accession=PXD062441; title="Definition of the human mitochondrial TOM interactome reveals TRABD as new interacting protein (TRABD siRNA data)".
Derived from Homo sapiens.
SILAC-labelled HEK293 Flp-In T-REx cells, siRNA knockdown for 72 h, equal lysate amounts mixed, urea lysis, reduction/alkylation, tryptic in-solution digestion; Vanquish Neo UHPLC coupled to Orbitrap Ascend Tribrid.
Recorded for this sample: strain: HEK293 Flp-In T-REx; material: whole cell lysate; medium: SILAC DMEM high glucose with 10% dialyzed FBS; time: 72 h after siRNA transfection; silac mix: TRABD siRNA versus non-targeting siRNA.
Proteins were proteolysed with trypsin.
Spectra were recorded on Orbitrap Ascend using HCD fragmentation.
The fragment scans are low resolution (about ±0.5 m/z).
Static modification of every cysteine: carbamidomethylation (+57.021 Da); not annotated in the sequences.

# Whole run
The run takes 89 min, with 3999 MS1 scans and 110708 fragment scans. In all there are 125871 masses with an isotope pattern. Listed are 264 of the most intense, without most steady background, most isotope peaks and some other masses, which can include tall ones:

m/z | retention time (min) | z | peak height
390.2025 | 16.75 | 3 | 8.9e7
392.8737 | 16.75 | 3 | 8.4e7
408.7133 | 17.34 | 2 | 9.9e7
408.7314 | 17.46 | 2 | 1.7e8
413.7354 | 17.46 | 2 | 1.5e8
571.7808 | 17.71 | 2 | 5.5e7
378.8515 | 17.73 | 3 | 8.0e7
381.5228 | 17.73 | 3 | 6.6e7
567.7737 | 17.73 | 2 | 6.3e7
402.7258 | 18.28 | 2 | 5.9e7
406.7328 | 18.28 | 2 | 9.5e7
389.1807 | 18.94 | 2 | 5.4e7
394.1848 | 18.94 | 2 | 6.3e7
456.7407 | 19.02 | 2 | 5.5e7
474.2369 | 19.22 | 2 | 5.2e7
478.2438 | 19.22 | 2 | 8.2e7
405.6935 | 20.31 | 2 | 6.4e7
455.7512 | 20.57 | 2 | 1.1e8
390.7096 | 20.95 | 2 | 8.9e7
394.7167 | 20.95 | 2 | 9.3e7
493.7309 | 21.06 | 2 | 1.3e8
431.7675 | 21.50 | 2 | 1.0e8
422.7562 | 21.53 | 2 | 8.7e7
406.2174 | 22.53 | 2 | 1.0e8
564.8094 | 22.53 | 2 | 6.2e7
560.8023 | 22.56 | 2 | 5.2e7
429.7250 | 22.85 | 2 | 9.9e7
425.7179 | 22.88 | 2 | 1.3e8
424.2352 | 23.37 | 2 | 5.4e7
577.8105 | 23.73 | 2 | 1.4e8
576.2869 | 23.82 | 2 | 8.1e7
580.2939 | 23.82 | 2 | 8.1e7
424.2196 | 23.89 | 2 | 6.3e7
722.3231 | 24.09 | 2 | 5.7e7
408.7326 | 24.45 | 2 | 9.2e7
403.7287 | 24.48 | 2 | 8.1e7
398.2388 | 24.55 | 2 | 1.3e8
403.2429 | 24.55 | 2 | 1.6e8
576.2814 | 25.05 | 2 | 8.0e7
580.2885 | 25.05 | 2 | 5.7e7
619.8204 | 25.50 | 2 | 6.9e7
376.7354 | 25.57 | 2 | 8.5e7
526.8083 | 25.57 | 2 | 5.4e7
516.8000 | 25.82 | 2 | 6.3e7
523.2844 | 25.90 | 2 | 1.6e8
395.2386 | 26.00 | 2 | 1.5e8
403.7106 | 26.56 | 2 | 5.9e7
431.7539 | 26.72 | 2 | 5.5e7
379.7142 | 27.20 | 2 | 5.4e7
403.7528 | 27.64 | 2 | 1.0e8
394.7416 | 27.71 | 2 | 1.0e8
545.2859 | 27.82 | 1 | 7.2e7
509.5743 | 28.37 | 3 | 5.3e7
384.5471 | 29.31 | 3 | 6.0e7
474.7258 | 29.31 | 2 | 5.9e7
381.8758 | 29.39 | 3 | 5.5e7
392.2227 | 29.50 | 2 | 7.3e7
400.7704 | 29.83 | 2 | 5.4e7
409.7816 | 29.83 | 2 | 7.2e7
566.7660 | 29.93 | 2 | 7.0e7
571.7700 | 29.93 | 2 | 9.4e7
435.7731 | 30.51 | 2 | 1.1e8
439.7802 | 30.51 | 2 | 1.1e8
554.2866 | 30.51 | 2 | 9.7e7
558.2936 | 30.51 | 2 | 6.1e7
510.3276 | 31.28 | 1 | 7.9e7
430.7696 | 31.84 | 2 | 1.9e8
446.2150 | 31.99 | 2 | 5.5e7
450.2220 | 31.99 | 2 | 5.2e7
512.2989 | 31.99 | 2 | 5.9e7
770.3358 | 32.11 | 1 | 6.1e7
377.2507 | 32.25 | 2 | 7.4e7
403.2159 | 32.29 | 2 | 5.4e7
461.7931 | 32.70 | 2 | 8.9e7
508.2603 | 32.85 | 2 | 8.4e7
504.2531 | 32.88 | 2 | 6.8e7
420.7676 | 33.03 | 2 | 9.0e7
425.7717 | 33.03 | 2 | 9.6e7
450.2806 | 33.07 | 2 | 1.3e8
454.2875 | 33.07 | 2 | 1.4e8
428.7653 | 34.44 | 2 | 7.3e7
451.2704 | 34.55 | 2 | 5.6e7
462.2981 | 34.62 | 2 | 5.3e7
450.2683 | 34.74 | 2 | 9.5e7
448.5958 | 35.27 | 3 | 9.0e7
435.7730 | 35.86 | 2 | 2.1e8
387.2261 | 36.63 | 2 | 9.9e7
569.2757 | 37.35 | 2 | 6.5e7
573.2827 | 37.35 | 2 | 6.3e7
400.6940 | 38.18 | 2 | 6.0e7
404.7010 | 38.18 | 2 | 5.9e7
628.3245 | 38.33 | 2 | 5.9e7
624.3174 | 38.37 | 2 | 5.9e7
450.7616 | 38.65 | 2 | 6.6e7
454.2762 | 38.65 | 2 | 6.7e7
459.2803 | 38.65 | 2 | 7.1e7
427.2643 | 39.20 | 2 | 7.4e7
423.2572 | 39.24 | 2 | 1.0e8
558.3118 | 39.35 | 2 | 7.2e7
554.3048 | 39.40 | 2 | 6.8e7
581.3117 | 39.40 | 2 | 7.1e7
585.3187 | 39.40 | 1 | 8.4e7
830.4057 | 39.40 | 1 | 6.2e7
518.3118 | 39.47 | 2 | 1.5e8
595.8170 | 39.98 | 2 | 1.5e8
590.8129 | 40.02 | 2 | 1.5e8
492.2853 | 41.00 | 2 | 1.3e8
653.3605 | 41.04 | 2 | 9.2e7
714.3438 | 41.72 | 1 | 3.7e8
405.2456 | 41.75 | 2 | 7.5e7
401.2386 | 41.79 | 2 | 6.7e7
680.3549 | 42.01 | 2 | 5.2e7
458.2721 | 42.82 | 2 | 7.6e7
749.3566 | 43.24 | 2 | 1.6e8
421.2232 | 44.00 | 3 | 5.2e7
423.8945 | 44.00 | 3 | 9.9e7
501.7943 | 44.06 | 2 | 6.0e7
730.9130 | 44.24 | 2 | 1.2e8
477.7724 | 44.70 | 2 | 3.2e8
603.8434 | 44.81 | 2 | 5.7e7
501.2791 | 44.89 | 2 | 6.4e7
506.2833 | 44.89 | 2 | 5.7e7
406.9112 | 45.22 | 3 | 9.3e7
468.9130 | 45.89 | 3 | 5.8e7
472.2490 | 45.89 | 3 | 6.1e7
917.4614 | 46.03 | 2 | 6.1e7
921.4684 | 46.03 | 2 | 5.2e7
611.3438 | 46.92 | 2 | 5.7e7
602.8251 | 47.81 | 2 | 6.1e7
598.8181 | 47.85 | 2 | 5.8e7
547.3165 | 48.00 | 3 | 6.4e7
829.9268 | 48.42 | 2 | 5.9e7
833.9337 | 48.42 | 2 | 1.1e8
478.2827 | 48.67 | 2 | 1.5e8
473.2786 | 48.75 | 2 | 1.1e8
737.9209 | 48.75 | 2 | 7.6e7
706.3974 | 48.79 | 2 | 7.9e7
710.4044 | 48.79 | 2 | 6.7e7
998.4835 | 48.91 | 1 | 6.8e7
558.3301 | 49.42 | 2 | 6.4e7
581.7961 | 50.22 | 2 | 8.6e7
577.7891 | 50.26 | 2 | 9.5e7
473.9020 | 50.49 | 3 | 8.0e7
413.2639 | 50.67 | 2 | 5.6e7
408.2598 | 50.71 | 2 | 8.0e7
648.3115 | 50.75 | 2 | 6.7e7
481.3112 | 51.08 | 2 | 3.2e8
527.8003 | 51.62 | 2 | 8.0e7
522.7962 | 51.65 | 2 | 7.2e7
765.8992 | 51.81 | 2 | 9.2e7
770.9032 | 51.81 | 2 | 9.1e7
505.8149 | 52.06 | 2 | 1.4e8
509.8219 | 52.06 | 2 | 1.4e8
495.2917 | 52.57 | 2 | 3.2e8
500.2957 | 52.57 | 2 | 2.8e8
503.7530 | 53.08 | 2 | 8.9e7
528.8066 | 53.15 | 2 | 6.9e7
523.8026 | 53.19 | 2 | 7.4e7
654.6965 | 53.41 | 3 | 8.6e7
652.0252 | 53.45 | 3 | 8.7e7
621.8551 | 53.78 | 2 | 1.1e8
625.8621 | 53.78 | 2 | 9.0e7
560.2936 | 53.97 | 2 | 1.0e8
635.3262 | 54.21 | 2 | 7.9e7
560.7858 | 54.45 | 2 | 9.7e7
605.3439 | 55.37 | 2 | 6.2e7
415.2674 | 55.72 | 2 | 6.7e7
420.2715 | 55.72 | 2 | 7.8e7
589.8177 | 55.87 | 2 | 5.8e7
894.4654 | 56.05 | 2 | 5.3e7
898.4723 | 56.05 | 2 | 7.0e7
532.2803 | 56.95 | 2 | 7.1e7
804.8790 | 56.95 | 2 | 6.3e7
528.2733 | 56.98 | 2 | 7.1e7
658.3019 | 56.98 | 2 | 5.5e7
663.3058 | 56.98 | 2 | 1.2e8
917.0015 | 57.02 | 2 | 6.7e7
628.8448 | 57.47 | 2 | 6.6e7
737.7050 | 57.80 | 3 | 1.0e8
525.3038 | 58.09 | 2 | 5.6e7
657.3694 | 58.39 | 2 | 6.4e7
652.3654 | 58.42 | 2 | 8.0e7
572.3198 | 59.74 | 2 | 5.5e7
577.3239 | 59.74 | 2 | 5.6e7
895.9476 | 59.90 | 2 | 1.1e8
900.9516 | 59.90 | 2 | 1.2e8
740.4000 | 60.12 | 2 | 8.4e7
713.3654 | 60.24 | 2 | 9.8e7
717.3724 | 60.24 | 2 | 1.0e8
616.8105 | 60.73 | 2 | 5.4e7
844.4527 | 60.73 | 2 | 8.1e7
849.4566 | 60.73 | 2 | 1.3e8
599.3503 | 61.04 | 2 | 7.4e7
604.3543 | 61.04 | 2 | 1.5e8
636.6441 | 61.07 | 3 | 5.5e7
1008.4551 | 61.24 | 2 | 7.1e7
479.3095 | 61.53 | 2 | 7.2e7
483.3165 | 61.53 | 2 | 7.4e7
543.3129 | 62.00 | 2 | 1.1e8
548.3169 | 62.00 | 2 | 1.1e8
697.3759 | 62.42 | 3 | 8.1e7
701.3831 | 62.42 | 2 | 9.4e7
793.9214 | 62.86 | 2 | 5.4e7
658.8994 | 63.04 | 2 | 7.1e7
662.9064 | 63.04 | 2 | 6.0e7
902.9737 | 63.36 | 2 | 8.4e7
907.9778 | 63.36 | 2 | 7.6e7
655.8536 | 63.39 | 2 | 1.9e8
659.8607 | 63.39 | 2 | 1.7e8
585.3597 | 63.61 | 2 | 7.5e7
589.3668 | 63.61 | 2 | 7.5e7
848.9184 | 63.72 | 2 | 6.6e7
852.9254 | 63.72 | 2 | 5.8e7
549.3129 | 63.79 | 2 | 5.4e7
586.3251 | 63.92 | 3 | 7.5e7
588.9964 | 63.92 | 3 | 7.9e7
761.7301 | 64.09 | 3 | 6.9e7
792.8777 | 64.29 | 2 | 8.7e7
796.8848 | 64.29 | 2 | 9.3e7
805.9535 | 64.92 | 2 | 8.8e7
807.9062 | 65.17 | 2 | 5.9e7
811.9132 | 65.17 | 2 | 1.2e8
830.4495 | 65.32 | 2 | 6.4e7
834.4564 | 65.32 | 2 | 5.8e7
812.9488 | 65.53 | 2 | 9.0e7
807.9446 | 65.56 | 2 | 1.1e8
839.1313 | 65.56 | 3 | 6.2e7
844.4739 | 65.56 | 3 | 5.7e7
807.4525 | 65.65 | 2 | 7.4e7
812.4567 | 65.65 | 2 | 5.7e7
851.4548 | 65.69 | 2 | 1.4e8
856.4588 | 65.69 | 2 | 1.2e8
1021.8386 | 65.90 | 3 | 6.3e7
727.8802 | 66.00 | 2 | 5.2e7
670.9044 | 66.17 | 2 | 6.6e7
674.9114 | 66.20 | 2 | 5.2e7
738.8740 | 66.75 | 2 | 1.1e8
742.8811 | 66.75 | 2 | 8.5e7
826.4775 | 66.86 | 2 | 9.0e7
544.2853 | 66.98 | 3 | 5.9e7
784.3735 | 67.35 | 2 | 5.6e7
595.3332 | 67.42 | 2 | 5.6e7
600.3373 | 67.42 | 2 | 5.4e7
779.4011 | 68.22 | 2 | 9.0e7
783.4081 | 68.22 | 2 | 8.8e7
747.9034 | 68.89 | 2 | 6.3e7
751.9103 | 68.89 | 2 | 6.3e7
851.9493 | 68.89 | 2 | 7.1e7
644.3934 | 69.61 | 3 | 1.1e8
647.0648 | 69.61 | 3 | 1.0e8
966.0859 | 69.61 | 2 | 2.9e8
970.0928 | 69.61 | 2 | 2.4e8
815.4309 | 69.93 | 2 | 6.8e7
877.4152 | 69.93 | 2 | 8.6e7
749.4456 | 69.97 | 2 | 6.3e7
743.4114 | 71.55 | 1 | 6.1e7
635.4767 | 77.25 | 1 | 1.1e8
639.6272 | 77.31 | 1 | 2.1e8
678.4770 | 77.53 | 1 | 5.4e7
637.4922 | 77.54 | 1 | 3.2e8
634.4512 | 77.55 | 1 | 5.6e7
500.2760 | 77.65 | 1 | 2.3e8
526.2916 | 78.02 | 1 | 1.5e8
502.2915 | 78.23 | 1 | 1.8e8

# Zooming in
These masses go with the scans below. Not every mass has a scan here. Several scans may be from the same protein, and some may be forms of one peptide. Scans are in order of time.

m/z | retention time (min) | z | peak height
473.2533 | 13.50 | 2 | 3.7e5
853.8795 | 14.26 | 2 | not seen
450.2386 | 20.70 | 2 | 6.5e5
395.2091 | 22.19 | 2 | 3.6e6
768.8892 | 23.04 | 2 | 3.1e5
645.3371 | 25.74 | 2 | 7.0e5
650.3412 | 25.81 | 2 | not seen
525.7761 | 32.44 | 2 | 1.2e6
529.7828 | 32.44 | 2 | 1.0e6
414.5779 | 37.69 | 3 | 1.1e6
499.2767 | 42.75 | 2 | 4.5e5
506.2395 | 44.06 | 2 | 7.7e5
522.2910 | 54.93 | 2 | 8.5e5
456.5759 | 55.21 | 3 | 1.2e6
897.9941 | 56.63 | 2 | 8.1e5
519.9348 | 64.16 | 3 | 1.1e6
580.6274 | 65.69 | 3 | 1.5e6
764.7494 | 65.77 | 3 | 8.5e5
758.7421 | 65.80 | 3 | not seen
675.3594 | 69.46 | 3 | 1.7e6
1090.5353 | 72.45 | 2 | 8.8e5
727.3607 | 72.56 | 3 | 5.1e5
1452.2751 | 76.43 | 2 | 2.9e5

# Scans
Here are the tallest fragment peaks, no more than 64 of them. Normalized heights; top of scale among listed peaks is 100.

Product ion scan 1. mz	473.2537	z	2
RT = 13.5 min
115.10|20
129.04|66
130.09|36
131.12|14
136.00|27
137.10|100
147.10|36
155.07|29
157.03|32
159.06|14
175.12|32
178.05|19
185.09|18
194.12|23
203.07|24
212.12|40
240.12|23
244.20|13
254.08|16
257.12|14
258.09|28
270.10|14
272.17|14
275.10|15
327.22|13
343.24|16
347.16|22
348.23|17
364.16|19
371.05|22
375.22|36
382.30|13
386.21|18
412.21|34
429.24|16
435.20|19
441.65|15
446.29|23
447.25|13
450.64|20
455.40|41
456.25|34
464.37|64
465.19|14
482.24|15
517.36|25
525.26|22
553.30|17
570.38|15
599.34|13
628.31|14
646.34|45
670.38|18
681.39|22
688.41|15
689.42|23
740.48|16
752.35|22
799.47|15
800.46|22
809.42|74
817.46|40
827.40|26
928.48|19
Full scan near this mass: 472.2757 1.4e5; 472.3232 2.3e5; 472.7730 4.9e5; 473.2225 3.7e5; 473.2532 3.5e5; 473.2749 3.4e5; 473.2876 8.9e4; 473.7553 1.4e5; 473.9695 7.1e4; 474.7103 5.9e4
Peak annotations: y1 = 155.07 | y2 = 212.12 | y3 = 375.22 | y4 = 446.29 | y5 = 517.36 | y6 = 646.34 | y7 = 809.42 | b3 = 429.24 | y1-H2O = 137.10 | y2-H2O = 194.12 | y6-H2O = 628.31 | b3-NH3 = 412.21 | b4-H2O = 482.24 | b5-H2O = 553.30 | a2 = 272.17 | precursor-H2O^2 = 464.37 | imm(Y) = 136.00
ID: K(+8.01)YEAAYGK(+8.01) (confidence 99%)

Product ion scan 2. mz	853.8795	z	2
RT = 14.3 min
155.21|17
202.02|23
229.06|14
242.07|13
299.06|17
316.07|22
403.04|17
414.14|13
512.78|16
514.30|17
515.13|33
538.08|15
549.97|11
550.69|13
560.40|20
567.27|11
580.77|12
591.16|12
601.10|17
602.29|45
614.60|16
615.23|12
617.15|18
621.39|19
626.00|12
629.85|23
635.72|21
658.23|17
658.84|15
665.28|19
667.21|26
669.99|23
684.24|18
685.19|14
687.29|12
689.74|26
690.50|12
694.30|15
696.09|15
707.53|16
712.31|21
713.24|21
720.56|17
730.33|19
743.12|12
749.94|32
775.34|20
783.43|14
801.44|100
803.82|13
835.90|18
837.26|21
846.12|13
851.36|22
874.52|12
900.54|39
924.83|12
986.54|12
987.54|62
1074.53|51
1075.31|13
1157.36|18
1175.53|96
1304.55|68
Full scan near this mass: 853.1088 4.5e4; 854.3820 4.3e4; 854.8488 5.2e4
Peak annotations: y1 = 155.21 | y2 = 242.07 | y6 = 602.29 | y7 = 730.33 | y8 = 801.44 | y9 = 900.54 | y10 = 987.54 | y11 = 1074.53 | y12 = 1175.53 | y13 = 1304.55 | b2 = 202.02 | b3 = 316.07 | b4 = 403.04 | y7-H2O = 712.31 | b3-NH3 = 299.06 | b6-H2O = 615.23 | b5-NH3 or y5 = 515.13
ID: SNNSETSSVAQSGSESK(+8.01) (confidence 99%)

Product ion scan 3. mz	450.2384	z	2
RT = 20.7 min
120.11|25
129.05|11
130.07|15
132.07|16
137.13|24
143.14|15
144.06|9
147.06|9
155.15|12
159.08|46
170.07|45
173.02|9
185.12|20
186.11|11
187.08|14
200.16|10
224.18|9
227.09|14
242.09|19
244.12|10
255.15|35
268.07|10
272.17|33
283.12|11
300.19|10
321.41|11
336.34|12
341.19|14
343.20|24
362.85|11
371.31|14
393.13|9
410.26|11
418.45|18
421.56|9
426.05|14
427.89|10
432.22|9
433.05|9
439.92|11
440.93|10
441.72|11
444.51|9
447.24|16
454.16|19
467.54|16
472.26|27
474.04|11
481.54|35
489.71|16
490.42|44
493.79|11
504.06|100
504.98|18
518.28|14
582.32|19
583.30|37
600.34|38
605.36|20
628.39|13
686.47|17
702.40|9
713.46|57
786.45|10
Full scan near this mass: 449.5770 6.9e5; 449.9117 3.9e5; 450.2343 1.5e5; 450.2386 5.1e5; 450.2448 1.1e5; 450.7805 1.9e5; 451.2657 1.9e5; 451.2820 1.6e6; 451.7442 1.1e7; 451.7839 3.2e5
Peak annotations: y1 = 155.15 | y2 = 242.09 | y3 = 343.20 | y4 = 472.26 | y5 = 600.34 | y6 = 713.46 | b2 = 300.19 | y1-H2O = 137.13 | y2-H2O = 224.18 | y5-H2O = 582.32 | y5-NH3 = 583.30 | b3-H2O = 410.26 | a2 = 272.17
ID: WLQETSK(+8.01) (confidence 99%)

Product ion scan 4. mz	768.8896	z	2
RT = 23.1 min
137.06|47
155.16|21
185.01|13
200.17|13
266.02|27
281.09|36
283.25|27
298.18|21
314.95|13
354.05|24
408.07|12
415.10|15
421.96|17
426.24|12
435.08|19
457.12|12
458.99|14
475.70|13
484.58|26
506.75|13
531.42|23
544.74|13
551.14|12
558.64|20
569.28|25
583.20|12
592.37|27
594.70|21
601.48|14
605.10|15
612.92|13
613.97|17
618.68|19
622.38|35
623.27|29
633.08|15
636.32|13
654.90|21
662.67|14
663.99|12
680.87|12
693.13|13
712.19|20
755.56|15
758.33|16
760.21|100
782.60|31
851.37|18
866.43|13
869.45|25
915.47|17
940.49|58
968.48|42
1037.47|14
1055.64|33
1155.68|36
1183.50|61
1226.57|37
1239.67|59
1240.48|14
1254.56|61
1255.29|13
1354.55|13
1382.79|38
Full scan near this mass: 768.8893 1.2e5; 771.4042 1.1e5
Peak annotations: y1 = 155.16 | y2 = 283.25 | y3 = 354.05 | y5 = 569.28 | y7 = 755.56 | y8 = 915.47 | y12 = 1239.67 | b2 = 298.18 | b5 = 551.14 | b6 = 622.38 | b7 = 782.60 | b8 = 869.45 | b9 = 968.48 | b10 = 1055.64 | b11 = 1183.50 | b12 = 1254.56 | b13 = 1382.79 | y1-H2O = 137.06 | b2-NH3 = 281.09 | b8-H2O = 851.37 | b10-H2O = 1037.47 | precursor-H2O^2 = 760.21 | y12+i = 1240.48
ID: MR(+10.01)PGVACSVSQAQK(+8.01) (confidence 99%)

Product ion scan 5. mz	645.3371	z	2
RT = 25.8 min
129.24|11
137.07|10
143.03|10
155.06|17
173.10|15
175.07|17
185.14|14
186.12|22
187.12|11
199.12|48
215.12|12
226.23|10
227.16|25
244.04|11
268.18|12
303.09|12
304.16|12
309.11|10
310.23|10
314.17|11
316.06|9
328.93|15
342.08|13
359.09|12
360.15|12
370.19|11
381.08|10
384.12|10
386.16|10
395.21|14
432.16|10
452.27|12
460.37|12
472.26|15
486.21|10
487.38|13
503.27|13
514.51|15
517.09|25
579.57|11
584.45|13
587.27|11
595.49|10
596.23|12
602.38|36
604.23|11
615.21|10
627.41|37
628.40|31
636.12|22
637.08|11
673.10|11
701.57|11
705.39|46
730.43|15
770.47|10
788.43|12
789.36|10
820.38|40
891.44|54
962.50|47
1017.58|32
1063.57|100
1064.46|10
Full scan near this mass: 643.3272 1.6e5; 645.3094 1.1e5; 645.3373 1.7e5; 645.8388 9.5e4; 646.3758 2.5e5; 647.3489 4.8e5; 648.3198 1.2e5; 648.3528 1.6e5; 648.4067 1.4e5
Peak annotations: y1 = 175.07 | y2 = 303.09 | y3 = 432.16 | y4 = 503.27 | y5 = 604.23 | y6 = 705.39 | y7 = 820.38 | y8 = 891.44 | y9 = 962.50 | y10 = 1063.57 | b2 = 227.16 | y4-NH3 = 486.21 | y5-NH3 = 587.27 | b5-H2O = 452.27 | a2 = 199.12 | y10+i = 1064.46
ID: LITAADTTAEQR (confidence 99%)

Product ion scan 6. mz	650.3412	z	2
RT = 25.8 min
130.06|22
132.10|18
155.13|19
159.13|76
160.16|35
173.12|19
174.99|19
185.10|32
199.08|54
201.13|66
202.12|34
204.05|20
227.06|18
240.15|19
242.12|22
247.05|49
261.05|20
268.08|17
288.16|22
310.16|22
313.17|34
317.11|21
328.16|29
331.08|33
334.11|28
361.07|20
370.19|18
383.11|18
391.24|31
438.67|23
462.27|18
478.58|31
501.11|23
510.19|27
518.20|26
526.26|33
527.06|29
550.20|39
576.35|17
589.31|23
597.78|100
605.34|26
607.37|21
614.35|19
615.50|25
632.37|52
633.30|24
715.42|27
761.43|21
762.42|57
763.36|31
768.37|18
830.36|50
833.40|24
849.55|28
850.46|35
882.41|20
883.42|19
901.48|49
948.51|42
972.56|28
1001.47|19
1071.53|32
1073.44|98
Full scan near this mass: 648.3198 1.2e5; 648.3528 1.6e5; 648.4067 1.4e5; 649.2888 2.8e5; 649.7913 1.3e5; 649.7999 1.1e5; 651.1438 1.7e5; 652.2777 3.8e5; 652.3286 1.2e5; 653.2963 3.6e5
Compared with scan 5, this peptide measures about 10.01 Da heavier. The peaks in common include that scan's b2. Moved by the same mass: scan 5's y1 to 185.10, y2 to 313.17, y5 to 614.35, y6 to 715.42, y7 to 830.36.
Peak annotations: y1 = 185.10 | y2 = 313.17 | y5 = 614.35 | y6 = 715.42 | y7 = 830.36 | y8 = 901.48 | y9 = 972.56 | y10 = 1073.44 | b2 = 227.06 | b3 = 328.16 | b3-H2O = 310.16 | a2 = 199.08
ID: LITAADTTAEQR(+10.01) (confidence 99%)

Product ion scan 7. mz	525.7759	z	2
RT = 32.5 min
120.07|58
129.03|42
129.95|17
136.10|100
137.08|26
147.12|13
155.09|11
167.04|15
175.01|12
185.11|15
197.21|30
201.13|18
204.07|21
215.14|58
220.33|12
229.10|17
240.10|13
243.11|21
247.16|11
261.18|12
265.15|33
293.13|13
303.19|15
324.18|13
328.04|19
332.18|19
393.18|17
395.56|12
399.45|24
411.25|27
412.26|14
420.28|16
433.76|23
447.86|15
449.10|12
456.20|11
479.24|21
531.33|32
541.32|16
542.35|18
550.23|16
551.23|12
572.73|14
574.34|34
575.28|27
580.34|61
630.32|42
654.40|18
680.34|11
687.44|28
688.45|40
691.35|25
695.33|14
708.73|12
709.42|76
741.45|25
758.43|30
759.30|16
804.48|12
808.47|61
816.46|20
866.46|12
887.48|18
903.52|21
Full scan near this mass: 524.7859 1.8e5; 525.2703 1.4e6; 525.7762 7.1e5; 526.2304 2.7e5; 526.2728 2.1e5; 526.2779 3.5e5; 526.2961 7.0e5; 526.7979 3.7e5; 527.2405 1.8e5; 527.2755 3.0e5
Peak annotations: y1 = 147.12 | y2 = 261.18 | y3 = 332.18 | y4 = 479.24 | y5 = 580.34 | y6 = 709.42 | y7 = 808.47 | b2 = 243.11 | y1-H2O = 129.03 | y8-H2O = 903.52 | b3-H2O = 324.18 | b8-NH3 = 887.48 | a2 = 215.14 | y6-H2O or a6 = 691.35 | imm(F) = 120.07
ID: EIVETFANK (confidence 99%)

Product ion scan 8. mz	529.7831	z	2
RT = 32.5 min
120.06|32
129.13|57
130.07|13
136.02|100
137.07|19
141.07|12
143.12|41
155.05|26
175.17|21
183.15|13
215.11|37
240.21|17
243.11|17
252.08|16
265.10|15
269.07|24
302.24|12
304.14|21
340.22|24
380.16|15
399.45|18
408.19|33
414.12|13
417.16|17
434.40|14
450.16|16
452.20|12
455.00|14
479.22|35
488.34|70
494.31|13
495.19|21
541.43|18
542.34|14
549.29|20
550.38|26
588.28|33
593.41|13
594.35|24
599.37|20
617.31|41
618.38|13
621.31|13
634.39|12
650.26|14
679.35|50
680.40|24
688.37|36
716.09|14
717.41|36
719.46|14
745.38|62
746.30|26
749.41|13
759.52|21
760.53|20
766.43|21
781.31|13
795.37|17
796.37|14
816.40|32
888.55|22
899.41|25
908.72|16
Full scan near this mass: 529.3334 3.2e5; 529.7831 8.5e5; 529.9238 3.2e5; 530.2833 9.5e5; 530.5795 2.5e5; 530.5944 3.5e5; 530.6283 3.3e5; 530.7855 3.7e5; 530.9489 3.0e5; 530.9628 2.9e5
Relative to scan 7, the neutral mass is about 8.01 Da heavier. Recurring here: that scan's b2. Shifted by that mass: that scan's y1 to 155.05, y2 to 269.07, y3 to 340.22, y5 to 588.28, y6 to 717.41.
Peak annotations: y1 = 155.05 | y2 = 269.07 | y3 = 340.22 | y5 = 588.28 | y6 = 717.41 | y7 = 816.40 | b2 = 243.11 | b6 = 719.46 | y2-NH3 = 252.08 | a2 = 215.11 | imm(F) = 120.06
ID: EIVETFANK(+8.01) (confidence 99%)

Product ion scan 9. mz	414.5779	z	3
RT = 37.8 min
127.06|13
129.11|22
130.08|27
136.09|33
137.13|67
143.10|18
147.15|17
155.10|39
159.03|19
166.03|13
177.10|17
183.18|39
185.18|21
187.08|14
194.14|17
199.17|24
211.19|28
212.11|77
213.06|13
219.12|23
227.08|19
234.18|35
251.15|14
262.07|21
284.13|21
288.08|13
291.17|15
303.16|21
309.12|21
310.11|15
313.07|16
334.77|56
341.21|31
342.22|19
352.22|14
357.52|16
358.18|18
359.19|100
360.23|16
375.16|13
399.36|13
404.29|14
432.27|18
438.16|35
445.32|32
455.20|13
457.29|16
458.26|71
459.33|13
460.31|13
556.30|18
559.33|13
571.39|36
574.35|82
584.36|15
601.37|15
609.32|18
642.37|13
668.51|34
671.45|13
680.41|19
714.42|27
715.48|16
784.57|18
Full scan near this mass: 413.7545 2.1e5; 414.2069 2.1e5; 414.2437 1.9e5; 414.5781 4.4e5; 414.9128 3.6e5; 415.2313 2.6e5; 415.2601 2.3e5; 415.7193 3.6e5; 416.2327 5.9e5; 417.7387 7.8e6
Peak annotations: y1 = 155.10 | y2 = 212.11 | y3 = 359.19 | y4 = 458.26 | y5 = 571.39 | y6 = 668.51 | y6^2 = 334.77 | y7^2 = 399.36 | b2 = 234.18 | b3 = 291.17 | b5 = 445.32 | b6 = 574.35 | b7 = 671.45 | y1-H2O = 137.13 | y2-H2O = 194.14 | y3-H2O = 341.21 | b6-H2O = 556.30 | y3+i = 360.23 | y4+i = 459.33
ID: K(+8.01)PGPGEPLVFGK(+8.01) (confidence 99%)

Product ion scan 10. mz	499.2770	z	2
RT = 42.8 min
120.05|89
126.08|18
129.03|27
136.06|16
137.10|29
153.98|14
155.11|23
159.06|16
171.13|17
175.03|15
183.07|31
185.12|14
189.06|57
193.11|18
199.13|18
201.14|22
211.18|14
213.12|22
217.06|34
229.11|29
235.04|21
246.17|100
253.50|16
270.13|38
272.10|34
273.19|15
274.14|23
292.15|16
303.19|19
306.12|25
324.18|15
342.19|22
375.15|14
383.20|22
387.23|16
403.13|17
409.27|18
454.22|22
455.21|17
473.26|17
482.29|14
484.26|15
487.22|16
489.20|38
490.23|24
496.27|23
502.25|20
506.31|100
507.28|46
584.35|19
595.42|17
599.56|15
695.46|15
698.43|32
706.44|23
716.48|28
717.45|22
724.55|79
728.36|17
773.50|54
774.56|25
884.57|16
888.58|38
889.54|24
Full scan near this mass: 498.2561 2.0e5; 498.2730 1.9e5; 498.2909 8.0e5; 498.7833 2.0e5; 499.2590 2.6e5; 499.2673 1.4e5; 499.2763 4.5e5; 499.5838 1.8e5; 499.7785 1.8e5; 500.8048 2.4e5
Peak annotations: y1 = 155.11 | y2 = 270.13 | y3 = 383.20 | y4 = 496.27 | y5 = 595.42 | y6 = 724.55 | b2 = 274.14 | b3 = 403.13 | b4 = 502.25 | b6 = 728.36 | y1-H2O = 137.10 | y6-H2O = 706.44 | b4-H2O = 484.26 | a2 = 246.17 | a3 = 375.15
ID: CIEVLIDK(+8.01) (confidence 99%)

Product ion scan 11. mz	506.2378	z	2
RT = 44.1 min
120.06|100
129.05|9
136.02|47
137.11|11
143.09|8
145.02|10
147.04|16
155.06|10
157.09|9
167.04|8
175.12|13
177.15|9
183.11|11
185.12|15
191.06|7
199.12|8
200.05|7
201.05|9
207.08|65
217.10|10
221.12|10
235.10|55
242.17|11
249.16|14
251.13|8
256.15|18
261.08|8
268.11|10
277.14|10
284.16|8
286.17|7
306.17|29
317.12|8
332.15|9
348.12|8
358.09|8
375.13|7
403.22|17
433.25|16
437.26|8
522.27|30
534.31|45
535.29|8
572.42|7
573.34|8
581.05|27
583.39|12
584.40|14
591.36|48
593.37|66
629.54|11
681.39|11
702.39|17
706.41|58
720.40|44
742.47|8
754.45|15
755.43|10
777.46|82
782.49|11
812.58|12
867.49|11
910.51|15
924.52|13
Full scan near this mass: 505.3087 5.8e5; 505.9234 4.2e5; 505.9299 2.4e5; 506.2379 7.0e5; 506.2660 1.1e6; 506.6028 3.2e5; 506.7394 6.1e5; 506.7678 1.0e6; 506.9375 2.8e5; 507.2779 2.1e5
Peak annotations: y1 = 155.06 | y2 = 256.15 | y4 = 534.31 | y5 = 591.36 | y6 = 720.40 | y7 = 867.49 | y8 = 924.52 | b2 = 145.02 | y5-H2O = 573.34 | y6-H2O = 702.39 | y3 or b4-H2O = 403.22 | imm(F) = 120.06 | y4+i = 535.29
ID: SGFEGMFTK(+8.01) (confidence 99%)

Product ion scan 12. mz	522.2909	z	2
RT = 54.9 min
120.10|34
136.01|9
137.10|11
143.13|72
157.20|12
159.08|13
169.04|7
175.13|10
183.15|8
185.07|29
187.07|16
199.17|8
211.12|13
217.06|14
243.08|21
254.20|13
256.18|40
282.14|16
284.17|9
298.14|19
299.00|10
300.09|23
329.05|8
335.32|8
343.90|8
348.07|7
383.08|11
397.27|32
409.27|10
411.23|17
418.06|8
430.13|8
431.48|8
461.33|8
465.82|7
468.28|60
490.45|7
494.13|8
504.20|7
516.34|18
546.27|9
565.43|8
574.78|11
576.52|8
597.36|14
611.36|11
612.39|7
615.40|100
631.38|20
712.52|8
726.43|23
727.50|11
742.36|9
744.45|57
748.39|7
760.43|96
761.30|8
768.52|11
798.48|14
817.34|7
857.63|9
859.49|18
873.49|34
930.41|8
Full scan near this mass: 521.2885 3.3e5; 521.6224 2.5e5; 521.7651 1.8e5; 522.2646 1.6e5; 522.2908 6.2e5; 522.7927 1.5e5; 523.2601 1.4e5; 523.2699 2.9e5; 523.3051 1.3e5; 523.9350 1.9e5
Peak annotations: y1 = 185.07 | y2 = 298.14 | y3 = 397.27 | y4 = 468.28 | y5 = 615.40 | y6 = 744.45 | y7 = 857.63 | b2 = 187.07 | b3 = 300.09 | b8 = 859.49 | y6-H2O = 726.43 | b2-H2O = 169.04 | b3-H2O = 282.14 | b4-H2O = 411.23 | a2 = 159.08 | imm(F) = 120.10 | y6-H2O+i = 727.50
ID: EGLEFAVIR(+10.01) (confidence 99%)

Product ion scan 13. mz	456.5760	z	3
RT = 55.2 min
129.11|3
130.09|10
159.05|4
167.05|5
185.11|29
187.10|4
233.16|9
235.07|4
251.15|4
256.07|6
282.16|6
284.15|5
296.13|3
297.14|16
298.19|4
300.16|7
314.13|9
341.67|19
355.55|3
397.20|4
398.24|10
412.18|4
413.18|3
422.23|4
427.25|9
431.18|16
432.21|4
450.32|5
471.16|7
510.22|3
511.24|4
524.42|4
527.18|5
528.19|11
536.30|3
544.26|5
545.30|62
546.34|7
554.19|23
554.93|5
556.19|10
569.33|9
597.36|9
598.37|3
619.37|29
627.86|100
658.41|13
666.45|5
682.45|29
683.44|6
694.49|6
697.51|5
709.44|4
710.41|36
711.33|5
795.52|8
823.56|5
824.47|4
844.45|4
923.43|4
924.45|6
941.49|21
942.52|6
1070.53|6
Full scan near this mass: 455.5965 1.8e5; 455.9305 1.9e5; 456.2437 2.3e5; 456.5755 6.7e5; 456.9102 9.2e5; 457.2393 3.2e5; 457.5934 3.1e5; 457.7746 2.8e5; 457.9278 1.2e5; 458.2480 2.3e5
Peak annotations: y1 = 185.11 | y2 = 300.16 | y3 = 431.18 | y4 = 545.30 | y5 = 658.41 | y6 = 844.45 | y7 = 941.49 | y7^2 = 471.16 | y8^2 = 554.19 | y9^2 = 627.86 | b3 = 427.25 | b4 = 524.42 | b5 = 710.41 | b6 = 823.56 | y2-H2O = 282.16 | y4-H2O = 527.18 | y4-NH3 = 528.19 | y7-H2O = 923.43 | y7-NH3 = 924.45 | a2 = 233.16 | a5 = 682.45 | imm(W) = 159.05 | y3+i = 432.21 | y4+i = 546.34 | b5+i = 711.33 | y7+i = 942.52
ID: LFR(+10.01)PWLNMDR(+10.01) (confidence 99%)

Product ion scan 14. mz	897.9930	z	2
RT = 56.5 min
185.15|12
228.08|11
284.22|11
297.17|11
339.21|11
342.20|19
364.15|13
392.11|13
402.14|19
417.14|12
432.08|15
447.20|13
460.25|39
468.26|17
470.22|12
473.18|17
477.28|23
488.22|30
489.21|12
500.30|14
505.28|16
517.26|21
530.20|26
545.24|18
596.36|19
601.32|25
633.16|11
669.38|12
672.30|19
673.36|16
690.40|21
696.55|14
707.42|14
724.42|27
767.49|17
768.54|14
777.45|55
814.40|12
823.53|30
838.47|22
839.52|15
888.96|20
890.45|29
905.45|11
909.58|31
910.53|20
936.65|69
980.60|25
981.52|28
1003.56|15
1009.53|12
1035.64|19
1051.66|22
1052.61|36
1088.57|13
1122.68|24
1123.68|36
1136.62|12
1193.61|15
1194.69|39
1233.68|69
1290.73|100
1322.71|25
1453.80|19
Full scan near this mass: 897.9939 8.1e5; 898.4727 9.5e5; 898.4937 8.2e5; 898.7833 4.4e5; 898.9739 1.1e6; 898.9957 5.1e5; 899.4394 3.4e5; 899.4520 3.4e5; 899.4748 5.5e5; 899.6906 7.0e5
Peak annotations: y3 = 339.21 | y4 = 468.26 | y5 = 596.36 | y6 = 724.42 | y7 = 823.53 | y8 = 936.65 | y9 = 1035.64 | y10 = 1136.62 | y11 = 1233.68 | y12 = 1290.73 | y13 = 1453.80 | b3 = 228.08 | b4 = 342.20 | b5 = 505.28 | y6-NH3 = 707.42 | b5-NH3 = 488.22 | b6-NH3 = 545.24 | a5 = 477.28 | precursor-H2O^2 = 888.96 | b5-NH3+i = 489.21
ID: LGGNYGPTVLVQQEALK(+8.01) (confidence 99%)

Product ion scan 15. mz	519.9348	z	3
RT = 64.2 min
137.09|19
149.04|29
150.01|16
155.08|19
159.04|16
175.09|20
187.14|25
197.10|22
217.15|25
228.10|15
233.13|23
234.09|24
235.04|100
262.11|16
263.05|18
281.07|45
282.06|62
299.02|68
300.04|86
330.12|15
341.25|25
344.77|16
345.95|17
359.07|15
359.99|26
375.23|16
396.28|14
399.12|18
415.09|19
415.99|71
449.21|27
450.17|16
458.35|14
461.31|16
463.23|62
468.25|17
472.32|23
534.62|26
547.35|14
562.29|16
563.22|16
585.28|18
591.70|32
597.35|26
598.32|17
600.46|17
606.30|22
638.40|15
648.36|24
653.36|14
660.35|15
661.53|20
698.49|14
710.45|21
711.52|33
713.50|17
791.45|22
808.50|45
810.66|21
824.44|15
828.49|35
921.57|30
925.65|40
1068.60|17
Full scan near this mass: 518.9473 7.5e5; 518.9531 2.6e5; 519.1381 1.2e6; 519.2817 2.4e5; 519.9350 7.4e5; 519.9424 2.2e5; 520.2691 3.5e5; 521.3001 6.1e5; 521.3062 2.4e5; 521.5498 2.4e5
Peak annotations: y1 = 155.08 | y2 = 341.25 | y4 = 606.30 | y6 = 808.50 | y7 = 921.57 | y7^2 = 461.31 | y8 = 1068.60 | y9^2 = 591.70 | y10^2 = 648.36 | b2 = 263.05 | y1-H2O = 137.09 | b4-H2O = 472.32 | b10-H2O^2 = 600.46 | a2 = 235.04 | imm(W) = 159.04
ID: DFINFISDK(+8.01)EWK(+8.01) (confidence 99%)

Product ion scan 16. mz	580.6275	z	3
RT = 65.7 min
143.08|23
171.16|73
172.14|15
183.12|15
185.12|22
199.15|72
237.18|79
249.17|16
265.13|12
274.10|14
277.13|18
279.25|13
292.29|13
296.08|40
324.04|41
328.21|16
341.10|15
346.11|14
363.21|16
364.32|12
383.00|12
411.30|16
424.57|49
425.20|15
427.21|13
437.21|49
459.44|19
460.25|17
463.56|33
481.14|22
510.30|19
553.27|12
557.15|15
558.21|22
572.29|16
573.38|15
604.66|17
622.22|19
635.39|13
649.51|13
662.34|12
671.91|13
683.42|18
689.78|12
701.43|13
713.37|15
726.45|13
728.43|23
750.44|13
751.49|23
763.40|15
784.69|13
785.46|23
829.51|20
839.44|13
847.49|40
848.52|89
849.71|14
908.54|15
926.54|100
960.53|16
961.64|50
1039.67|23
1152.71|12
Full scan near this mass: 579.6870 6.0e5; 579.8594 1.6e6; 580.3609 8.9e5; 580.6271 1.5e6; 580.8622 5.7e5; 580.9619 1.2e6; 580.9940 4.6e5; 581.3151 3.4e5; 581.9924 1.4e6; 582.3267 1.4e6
Peak annotations: y2 = 292.29 | y3 = 363.21 | y4 = 510.30 | y6 = 728.43 | y7 = 829.51 | y8 = 926.54 | y8^2 = 463.56 | y9 = 1039.67 | y10 = 1152.71 | b2 = 265.13 | b3 = 425.20 | b5 = 701.43 | y8-H2O = 908.54 | y11-H2O^2 = 649.51 | b5-H2O = 683.42 | a2 = 237.18
ID: TYCYLLPTFAFAHK(+8.01) (confidence 99%)

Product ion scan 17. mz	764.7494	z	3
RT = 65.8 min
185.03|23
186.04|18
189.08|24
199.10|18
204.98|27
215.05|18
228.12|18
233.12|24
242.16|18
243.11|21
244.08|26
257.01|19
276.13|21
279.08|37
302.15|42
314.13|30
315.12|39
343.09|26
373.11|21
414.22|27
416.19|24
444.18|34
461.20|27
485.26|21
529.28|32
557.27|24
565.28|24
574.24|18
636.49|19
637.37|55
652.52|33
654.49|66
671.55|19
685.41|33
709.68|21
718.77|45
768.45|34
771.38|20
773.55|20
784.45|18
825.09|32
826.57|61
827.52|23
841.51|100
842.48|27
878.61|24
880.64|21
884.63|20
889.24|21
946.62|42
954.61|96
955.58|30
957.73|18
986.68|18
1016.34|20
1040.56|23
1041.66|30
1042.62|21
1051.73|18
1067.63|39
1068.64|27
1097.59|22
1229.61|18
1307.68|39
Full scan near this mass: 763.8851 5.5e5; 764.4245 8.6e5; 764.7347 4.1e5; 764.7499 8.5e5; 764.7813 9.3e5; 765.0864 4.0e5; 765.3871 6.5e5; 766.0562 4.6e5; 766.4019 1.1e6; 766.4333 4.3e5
Peak annotations: y1 = 185.03 | y2 = 314.13 | y5 = 637.37 | y6 = 773.55 | y9 = 1040.56 | y10 = 1097.59 | y12 = 1307.68 | y12^2 = 654.49 | y13^2 = 718.77 | y14^2 = 768.45 | y15^2 = 825.09 | y16^2 = 889.24 | y17^2 = 946.62 | b2 = 189.08 | b3 = 302.15
ID: MGLVDQLVEPLGPGLK(+8.01)PPEER(+10.01) (confidence 99%)

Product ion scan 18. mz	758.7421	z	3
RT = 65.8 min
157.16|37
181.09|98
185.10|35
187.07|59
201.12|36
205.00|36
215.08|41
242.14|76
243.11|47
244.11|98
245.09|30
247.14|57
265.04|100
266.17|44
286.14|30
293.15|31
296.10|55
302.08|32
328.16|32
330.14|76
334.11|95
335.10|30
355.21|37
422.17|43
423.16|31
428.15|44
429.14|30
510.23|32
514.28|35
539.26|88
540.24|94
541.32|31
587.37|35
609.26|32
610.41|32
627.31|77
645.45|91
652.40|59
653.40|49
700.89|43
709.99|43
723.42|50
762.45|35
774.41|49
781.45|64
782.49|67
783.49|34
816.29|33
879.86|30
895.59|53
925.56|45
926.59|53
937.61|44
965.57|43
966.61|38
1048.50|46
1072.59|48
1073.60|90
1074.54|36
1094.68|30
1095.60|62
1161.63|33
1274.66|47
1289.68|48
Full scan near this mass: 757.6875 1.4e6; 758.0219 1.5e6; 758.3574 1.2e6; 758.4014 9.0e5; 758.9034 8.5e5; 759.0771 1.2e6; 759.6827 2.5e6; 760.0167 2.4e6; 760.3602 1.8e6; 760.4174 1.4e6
Against scan 17, this peptide measures about 18.02 Da lighter. Recurring here: scan 17's b3. Moved by the same mass, divided by the ion's charge: scan 17's y12 to 1289.68, y12^2 to 645.45, y13^2 to 709.99, y15^2 to 816.29, y16^2 to 879.86.
Peak annotations: y5 = 627.31 | y8 = 925.56 | y10^2 = 540.24 | y12 = 1289.68 | y12^2 = 645.45 | y13^2 = 709.99 | y15^2 = 816.29 | y16^2 = 879.86 | y17^2 = 937.61 | y20^2 = 1072.59 | b3 = 302.08
ID: MGLVDQLVEPLGPGLKPPEER (confidence 99%)

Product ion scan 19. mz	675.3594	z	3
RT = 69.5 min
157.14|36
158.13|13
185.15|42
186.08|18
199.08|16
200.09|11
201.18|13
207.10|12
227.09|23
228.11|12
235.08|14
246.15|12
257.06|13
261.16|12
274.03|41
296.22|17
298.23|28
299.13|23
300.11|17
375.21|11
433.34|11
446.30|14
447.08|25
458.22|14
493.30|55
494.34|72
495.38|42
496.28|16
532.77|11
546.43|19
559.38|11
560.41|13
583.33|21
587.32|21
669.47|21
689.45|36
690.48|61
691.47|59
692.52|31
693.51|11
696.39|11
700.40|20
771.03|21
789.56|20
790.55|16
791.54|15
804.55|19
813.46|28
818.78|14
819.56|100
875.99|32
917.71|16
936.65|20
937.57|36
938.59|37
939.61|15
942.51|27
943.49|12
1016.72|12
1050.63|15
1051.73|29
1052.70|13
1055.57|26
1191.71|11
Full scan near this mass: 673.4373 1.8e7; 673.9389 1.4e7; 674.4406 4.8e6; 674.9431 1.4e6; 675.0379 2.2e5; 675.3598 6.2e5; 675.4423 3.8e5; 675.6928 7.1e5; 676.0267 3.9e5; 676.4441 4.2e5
Peak annotations: y1 = 185.15 | y2 = 298.23 | y3 = 458.22 | y4 = 587.32 | y5 = 700.40 | y6 = 813.46 | y7 = 942.51 | y8 = 1055.57 | y9 = 1191.71 | y12^2 = 771.03 | y13^2 = 819.56 | y14^2 = 875.99 | b2 = 274.03 | b9-H2O^2 = 532.77 | a2 = 246.15 | precursor-H2O^3 = 669.47 | y7+i = 943.49
ID: LCLPSFDK(+8.01)LELLECIR(+10.01) (confidence 99%)

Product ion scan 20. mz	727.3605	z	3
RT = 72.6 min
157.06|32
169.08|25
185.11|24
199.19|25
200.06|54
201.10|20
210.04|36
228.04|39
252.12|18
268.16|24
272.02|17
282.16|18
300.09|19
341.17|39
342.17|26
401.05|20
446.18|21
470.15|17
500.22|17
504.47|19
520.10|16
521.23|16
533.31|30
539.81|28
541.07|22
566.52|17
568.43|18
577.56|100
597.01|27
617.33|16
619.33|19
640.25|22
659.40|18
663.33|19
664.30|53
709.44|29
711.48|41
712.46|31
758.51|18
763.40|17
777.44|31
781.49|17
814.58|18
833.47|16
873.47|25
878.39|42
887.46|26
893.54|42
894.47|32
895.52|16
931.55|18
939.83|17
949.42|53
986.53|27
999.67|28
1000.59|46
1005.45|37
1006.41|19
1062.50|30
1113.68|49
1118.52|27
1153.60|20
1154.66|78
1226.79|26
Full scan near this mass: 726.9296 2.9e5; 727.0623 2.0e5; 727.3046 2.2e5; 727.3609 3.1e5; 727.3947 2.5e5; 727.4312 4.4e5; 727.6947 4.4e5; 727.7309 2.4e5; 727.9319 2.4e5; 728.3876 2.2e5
Peak annotations: y1 = 185.11 | y3 = 446.18 | y4 = 533.31 | y5 = 664.30 | y6 = 777.44 | y7 = 878.39 | y8 = 949.42 | y9 = 1062.50 | b5 = 500.22 | b10 = 1005.45 | b11 = 1118.52 | y2-H2O = 268.16 | a6 = 619.33 | b10+i = 1006.41
ID: TQGNVFATDAILATLMSCTR(+10.01) (confidence 99%)

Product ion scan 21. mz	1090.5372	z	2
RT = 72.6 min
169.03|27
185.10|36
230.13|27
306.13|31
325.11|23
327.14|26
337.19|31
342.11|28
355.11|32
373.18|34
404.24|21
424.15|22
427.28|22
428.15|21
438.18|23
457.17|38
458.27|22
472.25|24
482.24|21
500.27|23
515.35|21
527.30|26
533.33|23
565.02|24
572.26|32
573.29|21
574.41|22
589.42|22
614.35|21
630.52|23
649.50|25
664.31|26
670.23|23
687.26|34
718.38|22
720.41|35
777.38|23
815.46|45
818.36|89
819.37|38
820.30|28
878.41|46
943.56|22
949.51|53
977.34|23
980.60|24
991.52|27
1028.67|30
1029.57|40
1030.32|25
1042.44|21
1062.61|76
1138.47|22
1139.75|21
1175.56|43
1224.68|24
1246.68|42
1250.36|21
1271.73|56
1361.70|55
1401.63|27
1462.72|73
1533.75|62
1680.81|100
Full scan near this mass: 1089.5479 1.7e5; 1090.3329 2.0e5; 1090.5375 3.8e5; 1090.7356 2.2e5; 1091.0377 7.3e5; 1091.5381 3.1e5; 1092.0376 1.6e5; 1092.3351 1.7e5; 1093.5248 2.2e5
The same neutral mass as scan 20, at another charge and at about the same time. Shared peaks include that scan's b5, y1, y4, y5, y6, y7, y8 and y9.
Peak annotations: y1 = 185.10 | y4 = 533.33 | y5 = 664.31 | y6 = 777.38 | y7 = 878.41 | y8 = 949.51 | y9 = 1062.61 | y10 = 1175.56 | y11 = 1246.68 | y12 = 1361.70 | y13 = 1462.72 | y14 = 1533.75 | y15 = 1680.81 | b2 = 230.13 | b5 = 500.27 | b7 = 718.38 | b5-H2O = 482.24 | a4 = 373.18 | a5 = 472.25
ID: TQGNVFATDAILATLMSCTR(+10.01) (confidence 99%)

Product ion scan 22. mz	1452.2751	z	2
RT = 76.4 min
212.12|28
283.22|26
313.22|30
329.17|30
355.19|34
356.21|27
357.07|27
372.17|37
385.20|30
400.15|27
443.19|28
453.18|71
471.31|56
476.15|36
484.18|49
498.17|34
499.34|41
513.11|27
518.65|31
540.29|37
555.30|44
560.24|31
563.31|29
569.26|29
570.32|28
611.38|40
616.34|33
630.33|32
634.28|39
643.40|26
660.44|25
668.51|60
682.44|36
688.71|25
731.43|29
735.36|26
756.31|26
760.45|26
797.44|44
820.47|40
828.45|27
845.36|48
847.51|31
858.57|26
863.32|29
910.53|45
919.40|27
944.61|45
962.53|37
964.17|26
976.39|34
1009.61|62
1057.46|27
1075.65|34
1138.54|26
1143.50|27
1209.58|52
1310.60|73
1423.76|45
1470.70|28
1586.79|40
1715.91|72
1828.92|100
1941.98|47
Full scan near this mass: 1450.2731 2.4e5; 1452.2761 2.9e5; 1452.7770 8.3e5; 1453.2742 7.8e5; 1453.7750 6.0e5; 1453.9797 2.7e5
Peak annotations: y3 = 313.22 | y5 = 484.18 | y6 = 555.30 | y7 = 668.51 | y8 = 797.44 | y9 = 910.53 | y10 = 1009.61 | y11 = 1138.54 | y12 = 1209.58 | y13 = 1310.60 | y14 = 1423.76 | y15 = 1586.79 | y16 = 1715.91 | y16^2 = 858.57 | y17 = 1828.92 | y18 = 1941.98 | b4 = 329.17 | b5 = 400.15 | b6 = 471.31 | b7 = 570.32 | b9 = 820.47 | b11 = 962.53 | b12 = 1075.65 | b6-H2O = 453.18 | b12-H2O = 1057.46 | a6 = 443.19 | a10 = 863.32
ID: VGATAAVYSAAILEYLTAEVLELAGNASK(+8.01) (confidence 99%)

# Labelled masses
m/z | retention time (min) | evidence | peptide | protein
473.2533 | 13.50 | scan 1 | K(+8.01)YEAAYGK(+8.01) | HADHA
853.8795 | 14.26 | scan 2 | SNNSETSSVAQSGSESK(+8.01) | RANBP2 (or a close relative)
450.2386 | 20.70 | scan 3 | WLQETSK(+8.01) | HCFC1
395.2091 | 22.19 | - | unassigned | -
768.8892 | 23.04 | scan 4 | MR(+10.01)PGVACSVSQAQK(+8.01) | RPL9
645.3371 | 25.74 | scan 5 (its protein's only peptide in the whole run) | LITAADTTAEQR | DMAP1 (rests on one peptide)
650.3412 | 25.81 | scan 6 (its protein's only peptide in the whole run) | LITAADTTAEQR(+10.01) | DMAP1 (rests on one peptide)
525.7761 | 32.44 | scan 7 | EIVETFANK | RANBP2
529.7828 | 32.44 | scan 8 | EIVETFANK(+8.01) | RANBP2
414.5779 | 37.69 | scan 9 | K(+8.01)PGPGEPLVFGK(+8.01) | BCAT2
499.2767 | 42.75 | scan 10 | CIEVLIDK(+8.01) | CUL2
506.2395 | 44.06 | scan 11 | SGFEGMFTK(+8.01) | RANBP2
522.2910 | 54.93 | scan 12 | EGLEFAVIR(+10.01) | PUS1
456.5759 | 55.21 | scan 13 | LFR(+10.01)PWLNMDR(+10.01) | BCAT2
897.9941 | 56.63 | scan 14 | LGGNYGPTVLVQQEALK(+8.01) | BCAT2
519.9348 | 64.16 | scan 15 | DFINFISDK(+8.01)EWK(+8.01) | TMX1
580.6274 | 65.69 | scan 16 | TYCYLLPTFAFAHK(+8.01) | PUS1
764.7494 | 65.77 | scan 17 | MGLVDQLVEPLGPGLK(+8.01)PPEER(+10.01) | HADHA
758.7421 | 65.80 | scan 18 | MGLVDQLVEPLGPGLKPPEER | HADHA
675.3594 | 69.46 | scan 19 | LCLPSFDK(+8.01)LELLECIR(+10.01) | BCAT2
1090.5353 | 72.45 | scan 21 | TQGNVFATDAILATLMSCTR(+10.01) | EIF3D
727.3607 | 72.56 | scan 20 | TQGNVFATDAILATLMSCTR(+10.01) | EIF3D
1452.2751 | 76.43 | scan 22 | VGATAAVYSAAILEYLTAEVLELAGNASK(+8.01) | H2AZ1 (or a close relative)

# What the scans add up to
- Scans 1, 17 and 18: 2 peptides of Trifunctional enzyme subunit alpha, mitochondrial (HADHA, P40939). These scans cover residues 215-235 and 735-742 of its 763 residues.
- Scans 2, 7, 8 and 11: 3 peptides of E3 SUMO-protein ligase RanBP2 (RANBP2, P49792). These scans cover residues 371-379, 1597-1605 and 2555-2571 of its 3224 residues. 1 of the peptides could also come from a close relative.
- Scans 9, 13, 14 and 19: 4 peptides of Branched-chain-amino-acid aminotransferase, mitochondrial (BCAT2, O15382). These scans cover residues 48-59, 117-126, 134-149 and 230-246 of its 392 residues.
- Scans 12 and 16: 2 peptides of Pseudouridylate synthase 1 homolog (PUS1, Q9Y606). These scans cover residues 200-213 and 275-283 of its 427 residues.